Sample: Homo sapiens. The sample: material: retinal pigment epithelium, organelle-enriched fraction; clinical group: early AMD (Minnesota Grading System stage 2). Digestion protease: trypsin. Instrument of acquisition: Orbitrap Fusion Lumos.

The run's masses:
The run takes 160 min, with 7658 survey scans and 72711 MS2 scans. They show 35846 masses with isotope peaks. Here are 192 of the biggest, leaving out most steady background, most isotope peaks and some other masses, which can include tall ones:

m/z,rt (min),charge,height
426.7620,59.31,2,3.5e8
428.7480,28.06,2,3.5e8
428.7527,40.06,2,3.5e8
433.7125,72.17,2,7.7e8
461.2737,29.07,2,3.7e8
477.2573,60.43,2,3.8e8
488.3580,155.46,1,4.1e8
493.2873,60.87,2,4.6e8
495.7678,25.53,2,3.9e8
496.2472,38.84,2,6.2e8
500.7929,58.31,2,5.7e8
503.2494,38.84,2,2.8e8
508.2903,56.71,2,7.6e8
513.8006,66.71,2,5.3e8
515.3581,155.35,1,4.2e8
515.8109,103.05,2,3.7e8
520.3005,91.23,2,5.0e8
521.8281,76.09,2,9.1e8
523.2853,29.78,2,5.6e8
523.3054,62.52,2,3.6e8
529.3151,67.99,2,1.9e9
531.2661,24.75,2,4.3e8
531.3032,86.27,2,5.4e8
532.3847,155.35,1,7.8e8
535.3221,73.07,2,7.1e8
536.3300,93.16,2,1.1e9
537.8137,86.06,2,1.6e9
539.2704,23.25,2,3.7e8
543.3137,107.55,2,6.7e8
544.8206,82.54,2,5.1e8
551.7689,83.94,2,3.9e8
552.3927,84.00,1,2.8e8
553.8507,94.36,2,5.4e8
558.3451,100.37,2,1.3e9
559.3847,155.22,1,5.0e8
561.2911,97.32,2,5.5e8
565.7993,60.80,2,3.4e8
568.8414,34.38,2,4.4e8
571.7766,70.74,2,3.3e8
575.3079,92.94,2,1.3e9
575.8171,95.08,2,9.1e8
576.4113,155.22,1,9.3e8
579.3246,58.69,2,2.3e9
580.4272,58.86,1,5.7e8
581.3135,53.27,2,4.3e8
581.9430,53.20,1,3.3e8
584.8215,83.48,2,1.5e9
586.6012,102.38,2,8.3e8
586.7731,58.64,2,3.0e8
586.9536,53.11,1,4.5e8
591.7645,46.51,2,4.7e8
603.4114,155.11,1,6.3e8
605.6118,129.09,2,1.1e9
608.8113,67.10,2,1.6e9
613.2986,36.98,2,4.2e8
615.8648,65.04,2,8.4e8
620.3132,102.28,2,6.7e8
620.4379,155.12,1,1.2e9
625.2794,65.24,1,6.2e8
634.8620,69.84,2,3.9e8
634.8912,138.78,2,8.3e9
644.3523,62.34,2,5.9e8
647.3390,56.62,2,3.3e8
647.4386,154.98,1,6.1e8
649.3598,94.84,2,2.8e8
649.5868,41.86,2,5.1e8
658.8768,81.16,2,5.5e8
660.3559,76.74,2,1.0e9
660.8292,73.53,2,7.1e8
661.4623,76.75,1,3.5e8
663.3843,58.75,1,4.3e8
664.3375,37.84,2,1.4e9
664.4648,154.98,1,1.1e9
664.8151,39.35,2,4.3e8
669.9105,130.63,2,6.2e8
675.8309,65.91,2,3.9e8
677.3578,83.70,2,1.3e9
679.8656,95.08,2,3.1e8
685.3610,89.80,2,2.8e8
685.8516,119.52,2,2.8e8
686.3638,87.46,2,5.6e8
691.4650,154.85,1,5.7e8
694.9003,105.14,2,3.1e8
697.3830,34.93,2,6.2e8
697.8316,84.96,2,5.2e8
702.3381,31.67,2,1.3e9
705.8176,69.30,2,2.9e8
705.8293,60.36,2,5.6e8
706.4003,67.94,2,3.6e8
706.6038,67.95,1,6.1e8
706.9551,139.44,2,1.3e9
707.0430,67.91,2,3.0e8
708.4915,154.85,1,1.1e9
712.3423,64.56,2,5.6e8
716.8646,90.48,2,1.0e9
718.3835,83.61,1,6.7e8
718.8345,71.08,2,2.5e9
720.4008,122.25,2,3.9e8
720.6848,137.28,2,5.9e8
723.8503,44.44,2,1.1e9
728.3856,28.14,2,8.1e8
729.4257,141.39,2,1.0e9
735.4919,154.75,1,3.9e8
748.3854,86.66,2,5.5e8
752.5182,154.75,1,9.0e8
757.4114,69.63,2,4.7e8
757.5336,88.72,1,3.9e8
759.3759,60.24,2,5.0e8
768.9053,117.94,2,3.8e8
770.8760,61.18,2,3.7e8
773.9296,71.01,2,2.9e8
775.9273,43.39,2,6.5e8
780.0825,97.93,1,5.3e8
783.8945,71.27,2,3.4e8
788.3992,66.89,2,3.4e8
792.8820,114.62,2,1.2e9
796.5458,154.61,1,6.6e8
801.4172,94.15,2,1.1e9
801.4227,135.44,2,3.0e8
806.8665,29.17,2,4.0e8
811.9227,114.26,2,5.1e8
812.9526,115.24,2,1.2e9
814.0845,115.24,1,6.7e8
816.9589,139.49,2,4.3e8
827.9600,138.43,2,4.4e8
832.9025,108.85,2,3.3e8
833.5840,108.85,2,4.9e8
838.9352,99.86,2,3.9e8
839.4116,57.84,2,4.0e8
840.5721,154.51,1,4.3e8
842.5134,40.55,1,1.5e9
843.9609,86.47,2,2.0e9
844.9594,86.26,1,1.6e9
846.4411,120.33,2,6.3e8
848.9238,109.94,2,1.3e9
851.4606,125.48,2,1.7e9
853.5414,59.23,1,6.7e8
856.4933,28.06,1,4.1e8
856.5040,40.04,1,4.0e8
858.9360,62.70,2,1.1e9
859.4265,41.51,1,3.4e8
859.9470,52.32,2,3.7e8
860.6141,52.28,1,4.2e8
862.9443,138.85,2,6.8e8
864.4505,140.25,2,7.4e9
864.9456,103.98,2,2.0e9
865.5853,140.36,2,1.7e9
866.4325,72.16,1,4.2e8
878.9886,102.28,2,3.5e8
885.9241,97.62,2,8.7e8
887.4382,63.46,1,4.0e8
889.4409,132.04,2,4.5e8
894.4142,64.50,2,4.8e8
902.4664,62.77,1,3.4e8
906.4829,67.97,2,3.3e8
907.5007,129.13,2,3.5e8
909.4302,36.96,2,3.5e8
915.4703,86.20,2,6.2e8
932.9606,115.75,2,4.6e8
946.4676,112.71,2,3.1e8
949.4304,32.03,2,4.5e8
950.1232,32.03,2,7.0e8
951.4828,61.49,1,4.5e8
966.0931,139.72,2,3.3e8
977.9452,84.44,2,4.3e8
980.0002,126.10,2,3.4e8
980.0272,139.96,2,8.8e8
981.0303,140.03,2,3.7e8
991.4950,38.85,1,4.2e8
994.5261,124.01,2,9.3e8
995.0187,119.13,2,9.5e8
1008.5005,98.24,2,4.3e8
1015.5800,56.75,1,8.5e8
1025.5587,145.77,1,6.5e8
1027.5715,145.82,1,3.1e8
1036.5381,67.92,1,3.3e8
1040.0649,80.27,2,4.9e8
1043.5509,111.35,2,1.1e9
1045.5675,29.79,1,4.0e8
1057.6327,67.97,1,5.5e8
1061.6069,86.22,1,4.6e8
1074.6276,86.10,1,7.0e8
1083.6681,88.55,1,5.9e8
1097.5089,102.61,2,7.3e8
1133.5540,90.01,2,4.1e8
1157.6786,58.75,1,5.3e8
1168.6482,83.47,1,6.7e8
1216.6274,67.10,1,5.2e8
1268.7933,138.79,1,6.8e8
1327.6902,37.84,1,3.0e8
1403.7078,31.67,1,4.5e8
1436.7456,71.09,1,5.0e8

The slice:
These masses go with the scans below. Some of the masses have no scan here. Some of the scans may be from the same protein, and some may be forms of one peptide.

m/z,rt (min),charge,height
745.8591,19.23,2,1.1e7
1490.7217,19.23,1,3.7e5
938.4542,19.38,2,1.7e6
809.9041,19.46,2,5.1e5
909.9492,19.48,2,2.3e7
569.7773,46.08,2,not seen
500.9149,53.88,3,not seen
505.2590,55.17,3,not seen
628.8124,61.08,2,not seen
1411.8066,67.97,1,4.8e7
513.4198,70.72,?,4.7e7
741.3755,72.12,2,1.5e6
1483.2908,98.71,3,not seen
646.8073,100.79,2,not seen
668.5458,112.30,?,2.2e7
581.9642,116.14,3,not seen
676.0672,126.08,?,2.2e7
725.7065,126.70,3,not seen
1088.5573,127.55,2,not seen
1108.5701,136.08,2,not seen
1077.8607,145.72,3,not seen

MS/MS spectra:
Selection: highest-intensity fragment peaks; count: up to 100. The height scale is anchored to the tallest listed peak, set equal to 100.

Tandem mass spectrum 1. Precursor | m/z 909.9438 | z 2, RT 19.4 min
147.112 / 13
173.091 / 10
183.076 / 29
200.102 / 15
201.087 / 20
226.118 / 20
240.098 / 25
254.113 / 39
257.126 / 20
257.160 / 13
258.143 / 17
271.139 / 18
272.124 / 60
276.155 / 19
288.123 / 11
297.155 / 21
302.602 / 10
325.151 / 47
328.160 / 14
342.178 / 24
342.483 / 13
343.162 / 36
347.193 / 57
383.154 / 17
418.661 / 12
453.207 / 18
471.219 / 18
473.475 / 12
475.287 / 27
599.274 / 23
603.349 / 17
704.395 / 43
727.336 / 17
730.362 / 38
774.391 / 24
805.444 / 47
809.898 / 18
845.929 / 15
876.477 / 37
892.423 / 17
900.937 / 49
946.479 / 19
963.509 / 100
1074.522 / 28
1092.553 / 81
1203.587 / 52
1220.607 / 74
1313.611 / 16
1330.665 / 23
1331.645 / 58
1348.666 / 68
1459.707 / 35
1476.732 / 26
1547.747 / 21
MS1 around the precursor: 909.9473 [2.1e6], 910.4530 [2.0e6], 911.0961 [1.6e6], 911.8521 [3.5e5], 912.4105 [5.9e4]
Peak annotations: 147.112 = y1, 276.155 = y2, 347.193 = y3, 475.287 = y4, 603.349 = y5, 704.395 = y6, 805.444 = y7, 876.477 = y8, 963.509 = y9, 1092.553 = y10, 1220.607 = y11, 1348.666 = y12, 1476.732 = y13, 1547.747 = y14, 774.391 = y14²⁺, 809.898 = y15²⁺, 201.087 = b2, 272.124 = b3, 343.162 = b4, 471.219 = b5, 599.274 = b6, 727.336 = b7, 258.143 = y2-H2O, 946.479 = y9-NH3, 1203.587 = y11-NH3, 1330.665 = y12-H2O, 1331.645 = y12-NH3, 1459.707 = y13-NH3, 730.362 = y13-NH3²⁺, 183.076 = b2-H2O, 254.113 = b3-H2O, 325.151 = b4-H2O, 453.207 = b5-H2O, 173.091 = a2, 900.937 = parent-H2O²⁺, 200.102 = int AQ, 257.126 = int QQ, 257.160 = int QK, 271.139 = int AAQ, 328.160 = int AQQ, 342.178 = int AAAQ
Ranked matches:
  EAAAQQQESATTQKAEK - confident, 99%

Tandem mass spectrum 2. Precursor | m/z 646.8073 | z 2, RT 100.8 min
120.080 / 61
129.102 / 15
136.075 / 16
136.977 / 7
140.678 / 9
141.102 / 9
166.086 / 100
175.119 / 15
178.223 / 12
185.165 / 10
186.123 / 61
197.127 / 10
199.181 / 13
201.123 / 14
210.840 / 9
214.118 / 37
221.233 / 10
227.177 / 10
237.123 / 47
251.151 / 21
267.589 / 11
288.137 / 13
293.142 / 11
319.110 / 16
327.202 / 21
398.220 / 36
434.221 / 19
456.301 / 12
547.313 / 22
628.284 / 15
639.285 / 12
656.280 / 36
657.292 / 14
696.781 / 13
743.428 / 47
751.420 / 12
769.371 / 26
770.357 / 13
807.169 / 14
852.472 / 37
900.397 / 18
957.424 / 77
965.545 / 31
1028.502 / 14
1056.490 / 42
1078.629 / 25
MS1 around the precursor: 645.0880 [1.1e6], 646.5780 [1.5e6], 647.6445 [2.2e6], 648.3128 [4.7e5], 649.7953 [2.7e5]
Peak annotations: 166.086 = y1, 237.123 = y2, 656.280 = b6, 900.397 = b8, 957.424 = b9, 1056.490 = b10, 628.284 = a6, 1028.502 = a10, 288.137 = int MGV, 120.080 = immonium F
Ranked matches:
  FGENHAIMGVAF - confident, 99%

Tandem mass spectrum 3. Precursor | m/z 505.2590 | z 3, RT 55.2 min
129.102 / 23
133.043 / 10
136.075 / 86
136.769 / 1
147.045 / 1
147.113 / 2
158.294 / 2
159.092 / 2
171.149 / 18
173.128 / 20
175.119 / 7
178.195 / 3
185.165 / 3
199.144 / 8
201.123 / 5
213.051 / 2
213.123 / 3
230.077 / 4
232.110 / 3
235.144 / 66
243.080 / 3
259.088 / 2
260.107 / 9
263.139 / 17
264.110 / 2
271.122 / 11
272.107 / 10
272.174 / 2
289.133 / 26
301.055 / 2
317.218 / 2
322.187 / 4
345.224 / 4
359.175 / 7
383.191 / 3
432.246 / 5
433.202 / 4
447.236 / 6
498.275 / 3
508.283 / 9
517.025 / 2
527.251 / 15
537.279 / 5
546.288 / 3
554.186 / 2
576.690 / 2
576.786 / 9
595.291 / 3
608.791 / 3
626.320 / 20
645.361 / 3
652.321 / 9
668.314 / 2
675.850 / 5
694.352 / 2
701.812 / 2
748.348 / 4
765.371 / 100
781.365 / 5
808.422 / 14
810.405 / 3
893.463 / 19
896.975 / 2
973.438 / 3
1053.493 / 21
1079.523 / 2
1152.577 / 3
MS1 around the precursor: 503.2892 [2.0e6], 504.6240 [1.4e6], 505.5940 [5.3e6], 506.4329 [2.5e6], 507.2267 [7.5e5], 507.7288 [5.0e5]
Peak annotations: nothing assigned
Ranked matches: unassigned

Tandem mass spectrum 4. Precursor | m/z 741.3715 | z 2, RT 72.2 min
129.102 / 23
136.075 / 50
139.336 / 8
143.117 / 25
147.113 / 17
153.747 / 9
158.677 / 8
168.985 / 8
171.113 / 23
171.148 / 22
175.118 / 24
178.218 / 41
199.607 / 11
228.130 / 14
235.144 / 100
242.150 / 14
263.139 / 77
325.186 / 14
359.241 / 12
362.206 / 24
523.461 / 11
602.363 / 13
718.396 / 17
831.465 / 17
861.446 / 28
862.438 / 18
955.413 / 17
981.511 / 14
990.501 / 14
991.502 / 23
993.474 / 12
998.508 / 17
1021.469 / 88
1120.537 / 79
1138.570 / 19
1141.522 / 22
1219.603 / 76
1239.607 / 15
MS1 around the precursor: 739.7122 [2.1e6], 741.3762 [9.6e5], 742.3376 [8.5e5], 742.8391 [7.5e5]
Peak annotations: 175.118 = y1, 861.446 = y7, 1021.469 = y8, 1120.537 = y9, 1219.603 = y10, 263.139 = b2, 362.206 = b3, 235.144 = a2, 136.075 = immonium Y
Ranked matches:
  YVVVC(+57.02)KPMS(-18.01)NFR - doubtful, 35%
  none of these - leaning, 65%

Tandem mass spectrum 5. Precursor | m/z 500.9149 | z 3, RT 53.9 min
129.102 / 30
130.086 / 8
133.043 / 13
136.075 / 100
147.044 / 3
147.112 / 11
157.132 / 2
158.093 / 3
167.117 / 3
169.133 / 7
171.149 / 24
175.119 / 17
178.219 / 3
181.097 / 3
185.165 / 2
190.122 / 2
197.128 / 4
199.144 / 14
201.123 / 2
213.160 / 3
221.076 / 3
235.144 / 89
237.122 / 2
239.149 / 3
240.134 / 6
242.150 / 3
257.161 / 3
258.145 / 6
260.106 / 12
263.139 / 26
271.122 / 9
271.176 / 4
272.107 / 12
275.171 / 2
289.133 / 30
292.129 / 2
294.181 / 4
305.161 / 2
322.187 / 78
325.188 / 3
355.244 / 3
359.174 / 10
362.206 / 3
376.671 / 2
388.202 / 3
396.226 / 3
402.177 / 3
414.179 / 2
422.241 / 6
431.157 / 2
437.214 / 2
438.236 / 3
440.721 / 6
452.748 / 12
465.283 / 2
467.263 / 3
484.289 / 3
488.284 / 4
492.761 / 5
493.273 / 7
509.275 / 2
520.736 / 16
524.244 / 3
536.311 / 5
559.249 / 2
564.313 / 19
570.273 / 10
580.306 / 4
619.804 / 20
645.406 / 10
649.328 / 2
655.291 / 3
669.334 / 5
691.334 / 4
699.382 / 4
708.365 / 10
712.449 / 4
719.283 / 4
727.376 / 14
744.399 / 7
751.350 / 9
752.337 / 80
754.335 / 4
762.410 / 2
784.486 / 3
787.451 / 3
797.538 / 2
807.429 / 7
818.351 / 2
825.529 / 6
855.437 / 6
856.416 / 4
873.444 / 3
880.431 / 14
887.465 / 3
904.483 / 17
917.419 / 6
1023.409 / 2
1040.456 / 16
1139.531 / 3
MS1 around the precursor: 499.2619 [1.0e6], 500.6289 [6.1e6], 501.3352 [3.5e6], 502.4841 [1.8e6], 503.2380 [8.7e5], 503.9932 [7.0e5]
Peak annotations: 175.119 = y1, 322.187 = y2, 437.214 = y3, 524.244 = y4, 655.291 = y5, 752.337 = y6, 376.671 = y6²⁺, 880.431 = y7, 440.721 = y7²⁺, 1040.456 = y8, 520.736 = y8²⁺, 1139.531 = y9, 570.273 = y9²⁺, 619.804 = y10²⁺, 669.334 = y11²⁺, 263.139 = b2, 362.206 = b3, 158.093 = y1-NH3, 305.161 = y2-NH3, 235.144 = a2, 171.149 = int VV-CO, 199.144 = int VV, 260.106 = int VC(+57.02), 289.133 = int C(+57.02)K, 359.174 = int VVC(+57.02), 388.202 = int VC(+57.02)K, 431.157 = int PMSN(+0.98), 133.043 = immonium C(cam), 136.075 = immonium Y
Ranked matches:
  YVVVC(+57.02)KPMSN(+0.98)FR - confident, 99%

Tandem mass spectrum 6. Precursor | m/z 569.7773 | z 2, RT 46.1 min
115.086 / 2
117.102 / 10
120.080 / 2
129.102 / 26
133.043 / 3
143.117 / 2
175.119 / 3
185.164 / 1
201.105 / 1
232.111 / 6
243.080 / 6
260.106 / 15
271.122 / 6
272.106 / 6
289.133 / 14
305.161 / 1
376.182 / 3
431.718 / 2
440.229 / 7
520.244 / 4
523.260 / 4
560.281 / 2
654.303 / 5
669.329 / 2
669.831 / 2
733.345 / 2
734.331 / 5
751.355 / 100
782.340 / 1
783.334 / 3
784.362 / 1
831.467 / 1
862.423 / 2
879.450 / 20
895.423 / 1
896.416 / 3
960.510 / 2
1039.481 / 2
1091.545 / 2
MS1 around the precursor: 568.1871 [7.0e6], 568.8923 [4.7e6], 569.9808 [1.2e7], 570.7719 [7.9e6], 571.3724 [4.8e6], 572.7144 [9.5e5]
Peak annotations: 175.119 = y1, 523.260 = y4, 654.303 = y5, 751.355 = y6, 376.182 = y6²⁺, 879.450 = y7, 440.229 = y7²⁺, 1039.481 = y8, 520.244 = y8²⁺, 260.106 = b2, 305.161 = y2-NH3, 733.345 = y6-H2O, 734.331 = y6-NH3, 862.423 = y7-NH3, 431.718 = y7-NH3²⁺, 232.111 = a2, 289.133 = int C(+57.02)K, 120.080 = immonium F, 133.043 = immonium C(cam)
Ranked matches:
  VC(+57.02)KPMSNFR - confident, 99%

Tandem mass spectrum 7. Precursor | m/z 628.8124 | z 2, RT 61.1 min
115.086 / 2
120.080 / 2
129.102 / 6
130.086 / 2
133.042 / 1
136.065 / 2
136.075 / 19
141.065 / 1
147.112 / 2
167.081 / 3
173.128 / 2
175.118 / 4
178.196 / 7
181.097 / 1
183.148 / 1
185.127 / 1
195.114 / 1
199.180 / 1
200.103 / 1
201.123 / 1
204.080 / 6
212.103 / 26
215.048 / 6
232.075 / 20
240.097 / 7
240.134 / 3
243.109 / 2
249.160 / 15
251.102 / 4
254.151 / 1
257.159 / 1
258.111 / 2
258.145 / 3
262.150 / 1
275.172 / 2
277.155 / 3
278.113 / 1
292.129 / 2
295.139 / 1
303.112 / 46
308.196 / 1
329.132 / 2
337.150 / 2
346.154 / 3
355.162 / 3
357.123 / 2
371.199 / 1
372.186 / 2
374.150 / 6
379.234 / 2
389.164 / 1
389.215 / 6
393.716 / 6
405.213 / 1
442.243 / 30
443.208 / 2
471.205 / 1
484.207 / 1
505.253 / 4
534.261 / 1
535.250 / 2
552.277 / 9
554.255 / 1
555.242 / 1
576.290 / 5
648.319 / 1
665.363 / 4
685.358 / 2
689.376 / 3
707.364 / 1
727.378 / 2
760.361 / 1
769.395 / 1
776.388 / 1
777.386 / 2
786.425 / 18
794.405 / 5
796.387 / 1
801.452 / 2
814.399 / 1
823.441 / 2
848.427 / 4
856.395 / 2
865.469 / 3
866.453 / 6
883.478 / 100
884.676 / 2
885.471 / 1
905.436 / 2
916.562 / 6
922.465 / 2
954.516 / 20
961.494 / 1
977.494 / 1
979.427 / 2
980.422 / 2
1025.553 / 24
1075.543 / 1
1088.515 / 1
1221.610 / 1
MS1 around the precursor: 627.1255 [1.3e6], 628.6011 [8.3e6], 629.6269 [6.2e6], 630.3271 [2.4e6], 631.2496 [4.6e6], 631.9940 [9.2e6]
Peak annotations: 175.118 = y1, 262.150 = y2, 505.253 = y4, 576.290 = y5, 689.376 = y6, 786.425 = y7, 393.716 = y7²⁺, 883.478 = y8, 442.243 = y8²⁺, 954.516 = y9, 1025.553 = y10, 232.075 = b2, 303.112 = b3, 374.150 = b4, 471.205 = b5, 769.395 = y7-NH3, 865.469 = y8-H2O, 866.453 = y8-NH3, 204.080 = a2, 346.154 = a4, 443.208 = a5, 185.127 = int LA, 195.114 = int PP, 240.134 = int AAP, 308.196 = int PPL, 379.234 = int APPL, 133.042 = immonium C(cam)
Ranked matches:
  AC(+57.02)AAPPLAGWSR - confident, 99%

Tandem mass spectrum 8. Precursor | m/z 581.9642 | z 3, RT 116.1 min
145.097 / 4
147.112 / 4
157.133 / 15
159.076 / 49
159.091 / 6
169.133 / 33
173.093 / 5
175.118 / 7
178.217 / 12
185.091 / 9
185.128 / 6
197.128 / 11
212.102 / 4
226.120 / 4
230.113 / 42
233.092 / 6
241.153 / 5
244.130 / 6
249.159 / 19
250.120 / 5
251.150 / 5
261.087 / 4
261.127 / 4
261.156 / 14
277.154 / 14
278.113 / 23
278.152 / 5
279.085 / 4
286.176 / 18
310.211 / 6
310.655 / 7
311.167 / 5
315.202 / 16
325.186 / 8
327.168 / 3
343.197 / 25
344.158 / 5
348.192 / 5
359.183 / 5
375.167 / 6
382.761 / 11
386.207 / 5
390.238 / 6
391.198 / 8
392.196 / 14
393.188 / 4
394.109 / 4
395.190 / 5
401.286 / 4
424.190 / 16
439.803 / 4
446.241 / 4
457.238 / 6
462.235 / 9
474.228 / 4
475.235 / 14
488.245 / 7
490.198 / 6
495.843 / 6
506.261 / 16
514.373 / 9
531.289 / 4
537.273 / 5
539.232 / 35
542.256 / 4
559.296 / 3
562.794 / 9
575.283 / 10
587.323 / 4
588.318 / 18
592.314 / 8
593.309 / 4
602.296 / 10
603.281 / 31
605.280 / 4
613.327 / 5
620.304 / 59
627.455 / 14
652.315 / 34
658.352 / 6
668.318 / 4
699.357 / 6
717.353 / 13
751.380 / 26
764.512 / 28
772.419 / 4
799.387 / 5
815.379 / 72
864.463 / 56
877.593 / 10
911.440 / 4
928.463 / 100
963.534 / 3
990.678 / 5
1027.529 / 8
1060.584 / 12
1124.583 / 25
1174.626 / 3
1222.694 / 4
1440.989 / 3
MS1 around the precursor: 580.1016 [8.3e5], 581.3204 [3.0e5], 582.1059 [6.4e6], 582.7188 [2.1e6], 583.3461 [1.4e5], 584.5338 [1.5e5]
Peak annotations: 147.112 = y1, 261.156 = y2, 392.196 = y3, 539.232 = y4, 652.315 = y5, 815.379 = y6, 928.463 = y7, 1027.529 = y8, 1124.583 = y9, 562.794 = y9²⁺, 159.076 = b2, 230.113 = b3, 343.197 = b4, 506.261 = b5, 620.304 = b6, 717.353 = b7, 244.130 = y2-NH3, 375.167 = y3-NH3, 475.235 = y4-CH4SO, 588.318 = y5-CH4SO, 751.380 = y6-CH4SO, 864.463 = y7-CH4SO, 911.440 = y7-NH3, 963.534 = y8-CH4SO, 1060.584 = y9-CH4SO, 1174.626 = y10-CH4SO, 212.102 = b3-H2O, 325.186 = b4-H2O, 488.245 = b5-H2O, 602.296 = b6-H2O, 603.281 = b6-NH3, 315.202 = a4, 157.133 = int AI-CO, 169.133 = int PV-CO, 185.128 = int AI, 197.128 = int PV, 249.159 = int IY-CO, 250.120 = int YN-CO, 261.127 = int IM(+15.99), 277.154 = int IY, 278.113 = int YN, 279.085 = int M(+15.99)M, 310.211 = int PVI, 348.192 = int AIY, 390.238 = int IYI, 391.198 = int IYN, 424.190 = int YIM(+15.99), 462.235 = int AIYN, 537.273 = int IYIM(+15.99)
Ranked matches:
  SAAIYNPVIYIM(+15.99)MNK - confident, 98%

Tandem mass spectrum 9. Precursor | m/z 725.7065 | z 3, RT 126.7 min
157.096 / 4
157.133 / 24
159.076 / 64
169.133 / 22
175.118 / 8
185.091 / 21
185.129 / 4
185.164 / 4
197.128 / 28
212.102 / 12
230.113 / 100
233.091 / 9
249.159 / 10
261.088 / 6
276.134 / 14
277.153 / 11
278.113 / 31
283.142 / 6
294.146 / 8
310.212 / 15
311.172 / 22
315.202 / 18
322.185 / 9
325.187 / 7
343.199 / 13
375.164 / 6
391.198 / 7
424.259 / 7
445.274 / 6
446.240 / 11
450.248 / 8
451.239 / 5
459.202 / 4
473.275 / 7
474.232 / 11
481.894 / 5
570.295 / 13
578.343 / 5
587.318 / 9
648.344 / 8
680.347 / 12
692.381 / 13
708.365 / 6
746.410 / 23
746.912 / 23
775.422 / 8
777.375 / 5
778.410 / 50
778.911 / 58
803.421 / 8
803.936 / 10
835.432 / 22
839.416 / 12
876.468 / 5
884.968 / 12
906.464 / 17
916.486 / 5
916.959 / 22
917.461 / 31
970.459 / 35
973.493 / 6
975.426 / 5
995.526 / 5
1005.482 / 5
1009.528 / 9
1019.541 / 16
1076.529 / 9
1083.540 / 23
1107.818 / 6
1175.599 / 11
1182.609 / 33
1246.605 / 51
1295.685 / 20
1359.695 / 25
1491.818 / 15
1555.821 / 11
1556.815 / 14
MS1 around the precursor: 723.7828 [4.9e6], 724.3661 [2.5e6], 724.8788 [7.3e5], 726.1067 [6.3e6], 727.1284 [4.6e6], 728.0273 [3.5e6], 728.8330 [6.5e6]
Relative to scan 8, the neutral mass is about 431.23 Da heavier. Shared peaks include that scan's b2, b3 and b4. Moved by the same mass: that scan's y1 to 578.343 (y4 here), y2 to 692.381 (y5 here), y4 to 970.459 (y7 here), y5 to 1083.540 (y8 here), y6 to 1246.605 (y9 here).
Peak annotations: 175.118 = y1, 322.185 = y2, 450.248 = y3, 578.343 = y4, 692.381 = y5, 839.416 = y6, 970.459 = y7, 1083.540 = y8, 1246.605 = y9, 1359.695 = y10, 680.347 = y10²⁺, 1555.821 = y12, 778.410 = y12²⁺, 835.432 = y13²⁺, 916.959 = y14²⁺, 973.493 = y15²⁺, 159.076 = b2, 230.113 = b3, 343.199 = b4, 775.422 = y6-CH4SO, 906.464 = y7-CH4SO, 1019.541 = y8-CH4SO, 1182.609 = y9-CH4SO, 1295.685 = y10-CH4SO, 648.344 = y10-CH4SO²⁺, 1491.818 = y12-CH4SO, 746.410 = y12-CH4SO²⁺, 884.968 = y14-CH4SO²⁺, 212.102 = b3-H2O, 325.187 = b4-H2O, 315.202 = a4, 157.133 = int AI-CO, 169.133 = int PV-CO, 185.129 = int AI, 197.128 = int PV, 249.159 = int IY-CO, 276.134 = int QF, 277.153 = int IY, 278.113 = int YN, 310.212 = int PVI, 311.172 = int NPV, 375.164 = int YNP, 391.198 = int IYN, 473.275 = int PVIY, 474.232 = int YNPV, 746.912 = y12-CH4SO²⁺ isotope, 778.911 = y12²⁺ isotope, 917.461 = y14²⁺ isotope, 1556.815 = y12 isotope
Ranked matches:
  SAAIYNPVIYIMM(+15.99)NKQFR - fairly confident, 95%

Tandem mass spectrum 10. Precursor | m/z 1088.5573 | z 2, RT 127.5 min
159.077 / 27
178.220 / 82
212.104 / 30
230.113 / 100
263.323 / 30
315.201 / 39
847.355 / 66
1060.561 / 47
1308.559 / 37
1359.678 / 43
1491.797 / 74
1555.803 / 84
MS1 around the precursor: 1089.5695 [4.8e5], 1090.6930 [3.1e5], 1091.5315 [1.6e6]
Peak annotations: 1359.678 = y10, 1555.803 = y12, 159.077 = b2, 230.113 = b3, 212.104 = b3-H2O
Ranked matches:
  SAAIYNPVIYIM(+15.99)MNKQFR at M+1 - tentative, 40%
  SAAIYNPVIYIMM(+15.99)NKQFR at M+1 - doubtful, 20%
  none of these - tentative, 40%
The fragments leave the site open.

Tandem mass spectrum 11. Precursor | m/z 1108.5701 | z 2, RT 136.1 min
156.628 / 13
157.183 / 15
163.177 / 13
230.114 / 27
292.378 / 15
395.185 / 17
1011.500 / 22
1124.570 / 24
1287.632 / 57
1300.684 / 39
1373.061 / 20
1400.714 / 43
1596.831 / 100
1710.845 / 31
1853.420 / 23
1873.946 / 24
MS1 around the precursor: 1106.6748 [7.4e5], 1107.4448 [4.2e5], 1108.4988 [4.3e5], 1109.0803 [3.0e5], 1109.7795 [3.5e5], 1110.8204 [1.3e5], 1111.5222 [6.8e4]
Peak annotations: 1124.570 = y8, 1287.632 = y9, 1400.714 = y10, 1596.831 = y12, 1873.946 = y14, 230.114 = b3
Ranked matches:
  SAAIYNPVIYIMM(+57.02)NKQFR - doubtful, 15%
  SAAIYNPVIYIMMNK(+57.02)QFR - doubtful, 15%
  SAAIYNPVIYIM(+57.02)MNKQFR - doubtful, 10%
  none of these - tentative, 60%
The fragments leave the site open.

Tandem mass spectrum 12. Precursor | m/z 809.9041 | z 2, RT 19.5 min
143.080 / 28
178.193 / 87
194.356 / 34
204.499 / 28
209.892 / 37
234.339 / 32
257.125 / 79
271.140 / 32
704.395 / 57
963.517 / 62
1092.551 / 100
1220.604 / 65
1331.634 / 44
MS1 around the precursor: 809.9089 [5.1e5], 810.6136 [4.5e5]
Relative to scan 1, the neutral mass is about 200.08 Da lighter. Shared peaks include scan 1's y6, y9, y10 and y11. Shifted by that mass: that scan's b4 to 143.080 (b2 here), b5 to 271.140 (b3 here).
Peak annotations: 704.395 = y6, 963.517 = y9, 1092.551 = y10, 1220.604 = y11, 143.080 = b2, 271.140 = b3, 1331.634 = y12-NH3, 257.125 = int QQ
Ranked matches:
  AAQQQESATTQKAEK - fairly confident, 90%

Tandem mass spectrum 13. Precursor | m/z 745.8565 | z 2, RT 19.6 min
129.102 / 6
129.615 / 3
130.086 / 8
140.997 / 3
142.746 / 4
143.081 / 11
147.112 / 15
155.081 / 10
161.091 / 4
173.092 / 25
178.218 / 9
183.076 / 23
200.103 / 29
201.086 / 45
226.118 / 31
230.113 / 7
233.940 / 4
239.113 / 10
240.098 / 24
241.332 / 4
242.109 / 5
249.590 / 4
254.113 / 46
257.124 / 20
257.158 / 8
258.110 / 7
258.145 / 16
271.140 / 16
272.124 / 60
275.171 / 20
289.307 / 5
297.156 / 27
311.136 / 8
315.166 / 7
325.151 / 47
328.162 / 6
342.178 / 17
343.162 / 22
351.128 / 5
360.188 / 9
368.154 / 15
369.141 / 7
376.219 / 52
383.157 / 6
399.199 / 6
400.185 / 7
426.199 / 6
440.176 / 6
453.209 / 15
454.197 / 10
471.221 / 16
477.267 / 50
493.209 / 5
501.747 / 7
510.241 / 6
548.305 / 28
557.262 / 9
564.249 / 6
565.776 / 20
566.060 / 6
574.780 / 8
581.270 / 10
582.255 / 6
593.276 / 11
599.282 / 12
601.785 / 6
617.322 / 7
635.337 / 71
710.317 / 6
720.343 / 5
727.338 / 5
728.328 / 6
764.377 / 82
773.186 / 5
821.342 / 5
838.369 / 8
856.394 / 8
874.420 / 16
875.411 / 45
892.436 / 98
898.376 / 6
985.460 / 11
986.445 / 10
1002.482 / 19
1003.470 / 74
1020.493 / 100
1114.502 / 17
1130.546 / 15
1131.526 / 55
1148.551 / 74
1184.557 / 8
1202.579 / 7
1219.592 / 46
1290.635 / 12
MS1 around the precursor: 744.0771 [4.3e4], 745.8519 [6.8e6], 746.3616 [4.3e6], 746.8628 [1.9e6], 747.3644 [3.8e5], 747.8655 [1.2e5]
Against scan 1, the neutral mass is about 328.17 Da lighter. Recurring here: scan 1's b2, b3, b4, b5, b6, b7 and y1. Moved by the same mass: scan 1's y5 to 275.171 (y2 here), y6 to 376.219 (y3 here), y7 to 477.267 (y4 here), y8 to 548.305 (y5 here), y9 to 635.337 (y6 here).
Peak annotations: 147.112 = y1, 275.171 = y2, 376.219 = y3, 477.267 = y4, 548.305 = y5, 635.337 = y6, 764.377 = y7, 892.436 = y8, 1020.493 = y9, 1148.551 = y10, 574.780 = y10²⁺, 1219.592 = y11, 1290.635 = y12, 201.086 = b2, 272.124 = b3, 343.162 = b4, 471.221 = b5, 599.282 = b6, 727.338 = b7, 129.102 = y1-H2O, 130.086 = y1-NH3, 257.158 = y2-H2O, 258.145 = y2-NH3, 617.322 = y6-H2O, 874.420 = y8-H2O, 875.411 = y8-NH3, 1002.482 = y9-H2O, 1003.470 = y9-NH3, 501.747 = y9-H2O²⁺, 1130.546 = y10-H2O, 1131.526 = y10-NH3, 565.776 = y10-H2O²⁺, 601.785 = y11-NH3²⁺, 183.076 = b2-H2O, 254.113 = b3-H2O, 325.151 = b4-H2O, 453.209 = b5-H2O, 454.197 = b5-NH3, 581.270 = b6-H2O, 582.255 = b6-NH3, 710.317 = b7-NH3, 838.369 = b8-H2O, 173.092 = a2, 315.166 = a4, 143.081 = int AA, 200.103 = int AQ, 230.113 = int TQ, 240.098 = int QE-H2O, 257.124 = int QQ, 258.110 = int QE, 271.140 = int AAQ, 328.162 = int AQQ, 342.178 = int AAAQ, 399.199 = int AAQQ
Ranked matches:
  EAAAQQQESATTQK - confident, 99%

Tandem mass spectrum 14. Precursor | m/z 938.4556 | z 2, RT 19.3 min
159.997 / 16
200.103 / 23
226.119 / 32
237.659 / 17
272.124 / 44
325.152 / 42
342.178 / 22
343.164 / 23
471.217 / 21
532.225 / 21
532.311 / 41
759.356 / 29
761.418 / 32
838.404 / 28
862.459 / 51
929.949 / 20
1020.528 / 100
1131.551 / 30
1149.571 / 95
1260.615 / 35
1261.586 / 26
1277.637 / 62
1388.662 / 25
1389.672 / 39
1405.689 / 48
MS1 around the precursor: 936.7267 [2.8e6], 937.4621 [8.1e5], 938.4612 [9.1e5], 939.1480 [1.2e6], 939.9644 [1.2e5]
Relative to scan 1, the neutral mass is about 57.02 Da heavier. The peaks in common include scan 1's b3, b4 and b5. Moved by the same mass: scan 1's y4 to 532.311, y6 to 761.418, y7 to 862.459, y9 to 1020.528, y10 to 1149.571.
Peak annotations: 532.311 = y4, 761.418 = y6, 862.459 = y7, 1020.528 = y9, 1149.571 = y10, 1277.637 = y11, 1405.689 = y12, 838.404 = y15²⁺, 272.124 = b3, 343.164 = b4, 471.217 = b5, 1131.551 = y10-H2O, 1260.615 = y11-NH3, 1388.662 = y12-NH3, 325.152 = b4-H2O, 929.949 = parent-NH3²⁺, 200.103 = int AQ, 342.178 = int AAAQ, 1389.672 = y12-NH3 isotope
Ranked matches:
  EAAAQQQESATTQK(+57.02)AEK - leaning, 70%
  none of these - doubtful, 30%

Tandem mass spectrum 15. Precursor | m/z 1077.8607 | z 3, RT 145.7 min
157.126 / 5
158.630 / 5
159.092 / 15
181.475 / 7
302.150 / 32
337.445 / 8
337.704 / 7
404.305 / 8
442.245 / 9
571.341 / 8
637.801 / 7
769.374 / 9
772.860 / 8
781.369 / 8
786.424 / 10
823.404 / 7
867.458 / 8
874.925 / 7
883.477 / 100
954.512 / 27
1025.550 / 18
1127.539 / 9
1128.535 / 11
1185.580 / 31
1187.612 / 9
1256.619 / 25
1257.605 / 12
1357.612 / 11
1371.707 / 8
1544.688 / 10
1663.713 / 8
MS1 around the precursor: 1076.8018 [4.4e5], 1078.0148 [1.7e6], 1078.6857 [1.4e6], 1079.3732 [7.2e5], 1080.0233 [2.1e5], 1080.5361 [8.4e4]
Against scan 7, the neutral mass is about 1974.95 Da heavier. Shared peaks include that scan's y7, y8, y8²⁺, y9 and y10.
Peak annotations: 786.424 = y7, 883.477 = y8, 442.245 = y8²⁺, 954.512 = y9, 1025.550 = y10, 1185.580 = y11, 1256.619 = y12, 1127.539 = b11, 637.801 = b12²⁺, 781.369 = b14²⁺, 1544.688 = b14-NH3, 772.860 = b14-NH3²⁺, 159.092 = immonium W, 1128.535 = b11 isotope
Ranked matches:
  FGENHAIMGVAFTWVMALAC(+57.02)AAPPLAGWSR - fairly confident, 90%

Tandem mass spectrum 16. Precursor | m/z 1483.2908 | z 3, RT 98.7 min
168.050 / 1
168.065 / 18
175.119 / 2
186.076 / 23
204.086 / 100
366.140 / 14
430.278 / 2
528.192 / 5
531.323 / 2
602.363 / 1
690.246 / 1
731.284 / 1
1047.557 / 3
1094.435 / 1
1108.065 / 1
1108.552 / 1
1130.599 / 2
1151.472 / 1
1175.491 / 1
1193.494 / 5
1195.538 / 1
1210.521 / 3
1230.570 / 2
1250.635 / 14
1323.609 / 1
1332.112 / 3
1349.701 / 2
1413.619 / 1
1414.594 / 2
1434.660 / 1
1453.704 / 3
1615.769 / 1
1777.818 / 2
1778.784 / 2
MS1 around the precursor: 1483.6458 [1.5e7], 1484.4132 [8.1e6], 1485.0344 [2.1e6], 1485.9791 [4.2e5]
Peak annotations: 175.119 = y1, 430.278 = y4, 531.323 = y5, 602.363 = y6, 1047.557 = y10, 1210.521 = b11, 1094.435 = b10-NH3, 1193.494 = b11-NH3, 168.065 = oxonium HexNAc-2H2O, 186.076 = oxonium HexNAc-H2O, 204.086 = oxonium HexNAc, 366.140 = oxonium HexHexNAc, 528.192 = oxonium Hex2HexNAc, 1230.570 = Y1²⁺, 1332.112 = Y2²⁺
Ranked matches:
  MNGTEGPNFYVPFSNATGVVR with an N-glycan of composition HexNAc6Hex6 (+2190.793 Da); the site is not settled - fairly confident, 90%

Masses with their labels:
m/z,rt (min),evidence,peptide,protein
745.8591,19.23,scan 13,EAAAQQQESATTQK,RHO
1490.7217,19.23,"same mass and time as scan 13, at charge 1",EAAAQQQESATTQK,RHO
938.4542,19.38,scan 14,EAAAQQQESATTQK(+57.02)AEK (uncertain),"RHO, if the peptide is right"
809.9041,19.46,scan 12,AAQQQESATTQKAEK,RHO
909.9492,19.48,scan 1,EAAAQQQESATTQKAEK,RHO
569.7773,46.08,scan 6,VC(+57.02)KPMSNFR,RHO
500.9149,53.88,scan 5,YVVVC(+57.02)KPMSN(+0.98)FR,RHO
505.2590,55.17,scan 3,no label,-
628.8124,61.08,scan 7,AC(+57.02)AAPPLAGWSR,RHO
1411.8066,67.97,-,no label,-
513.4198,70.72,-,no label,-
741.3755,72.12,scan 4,YVVVC(+57.02)KPMS(-18.01)NFR (only a guess),"RHO, if the peptide is right"
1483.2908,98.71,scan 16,MNGTEGPNFYVPFSNATGVVR + an N-glycan of composition HexNAc6Hex6 (+2190.793 Da) (site open),RHO
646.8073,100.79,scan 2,FGENHAIMGVAF,RHO
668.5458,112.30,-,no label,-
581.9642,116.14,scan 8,SAAIYNPVIYIM(+15.99)MNK,RHO
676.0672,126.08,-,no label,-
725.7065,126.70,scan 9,SAAIYNPVIYIMM(+15.99)NKQFR,RHO
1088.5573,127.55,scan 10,SAAIYNPVIYIM(+15.99)MNKQFR at M+1 (only a guess),"RHO, if the peptide is right"
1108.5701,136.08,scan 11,SAAIYNPVIYIMM(+57.02)NKQFR (only a guess),"RHO, if the peptide is right"
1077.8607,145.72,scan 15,FGENHAIMGVAFTWVMALAC(+57.02)AAPPLAGWSR,RHO

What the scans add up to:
- Scans 1, 2, 5, 6, 7, 8, 9, 12, 13, 15 and 16: 11 peptides of Rhodopsin (RHO, P08100). These scans cover residues 1-21, 136-177, 232-248 and 297-314 of its 348 residues. Scans 4, 10, 11 and 14 may belong here too.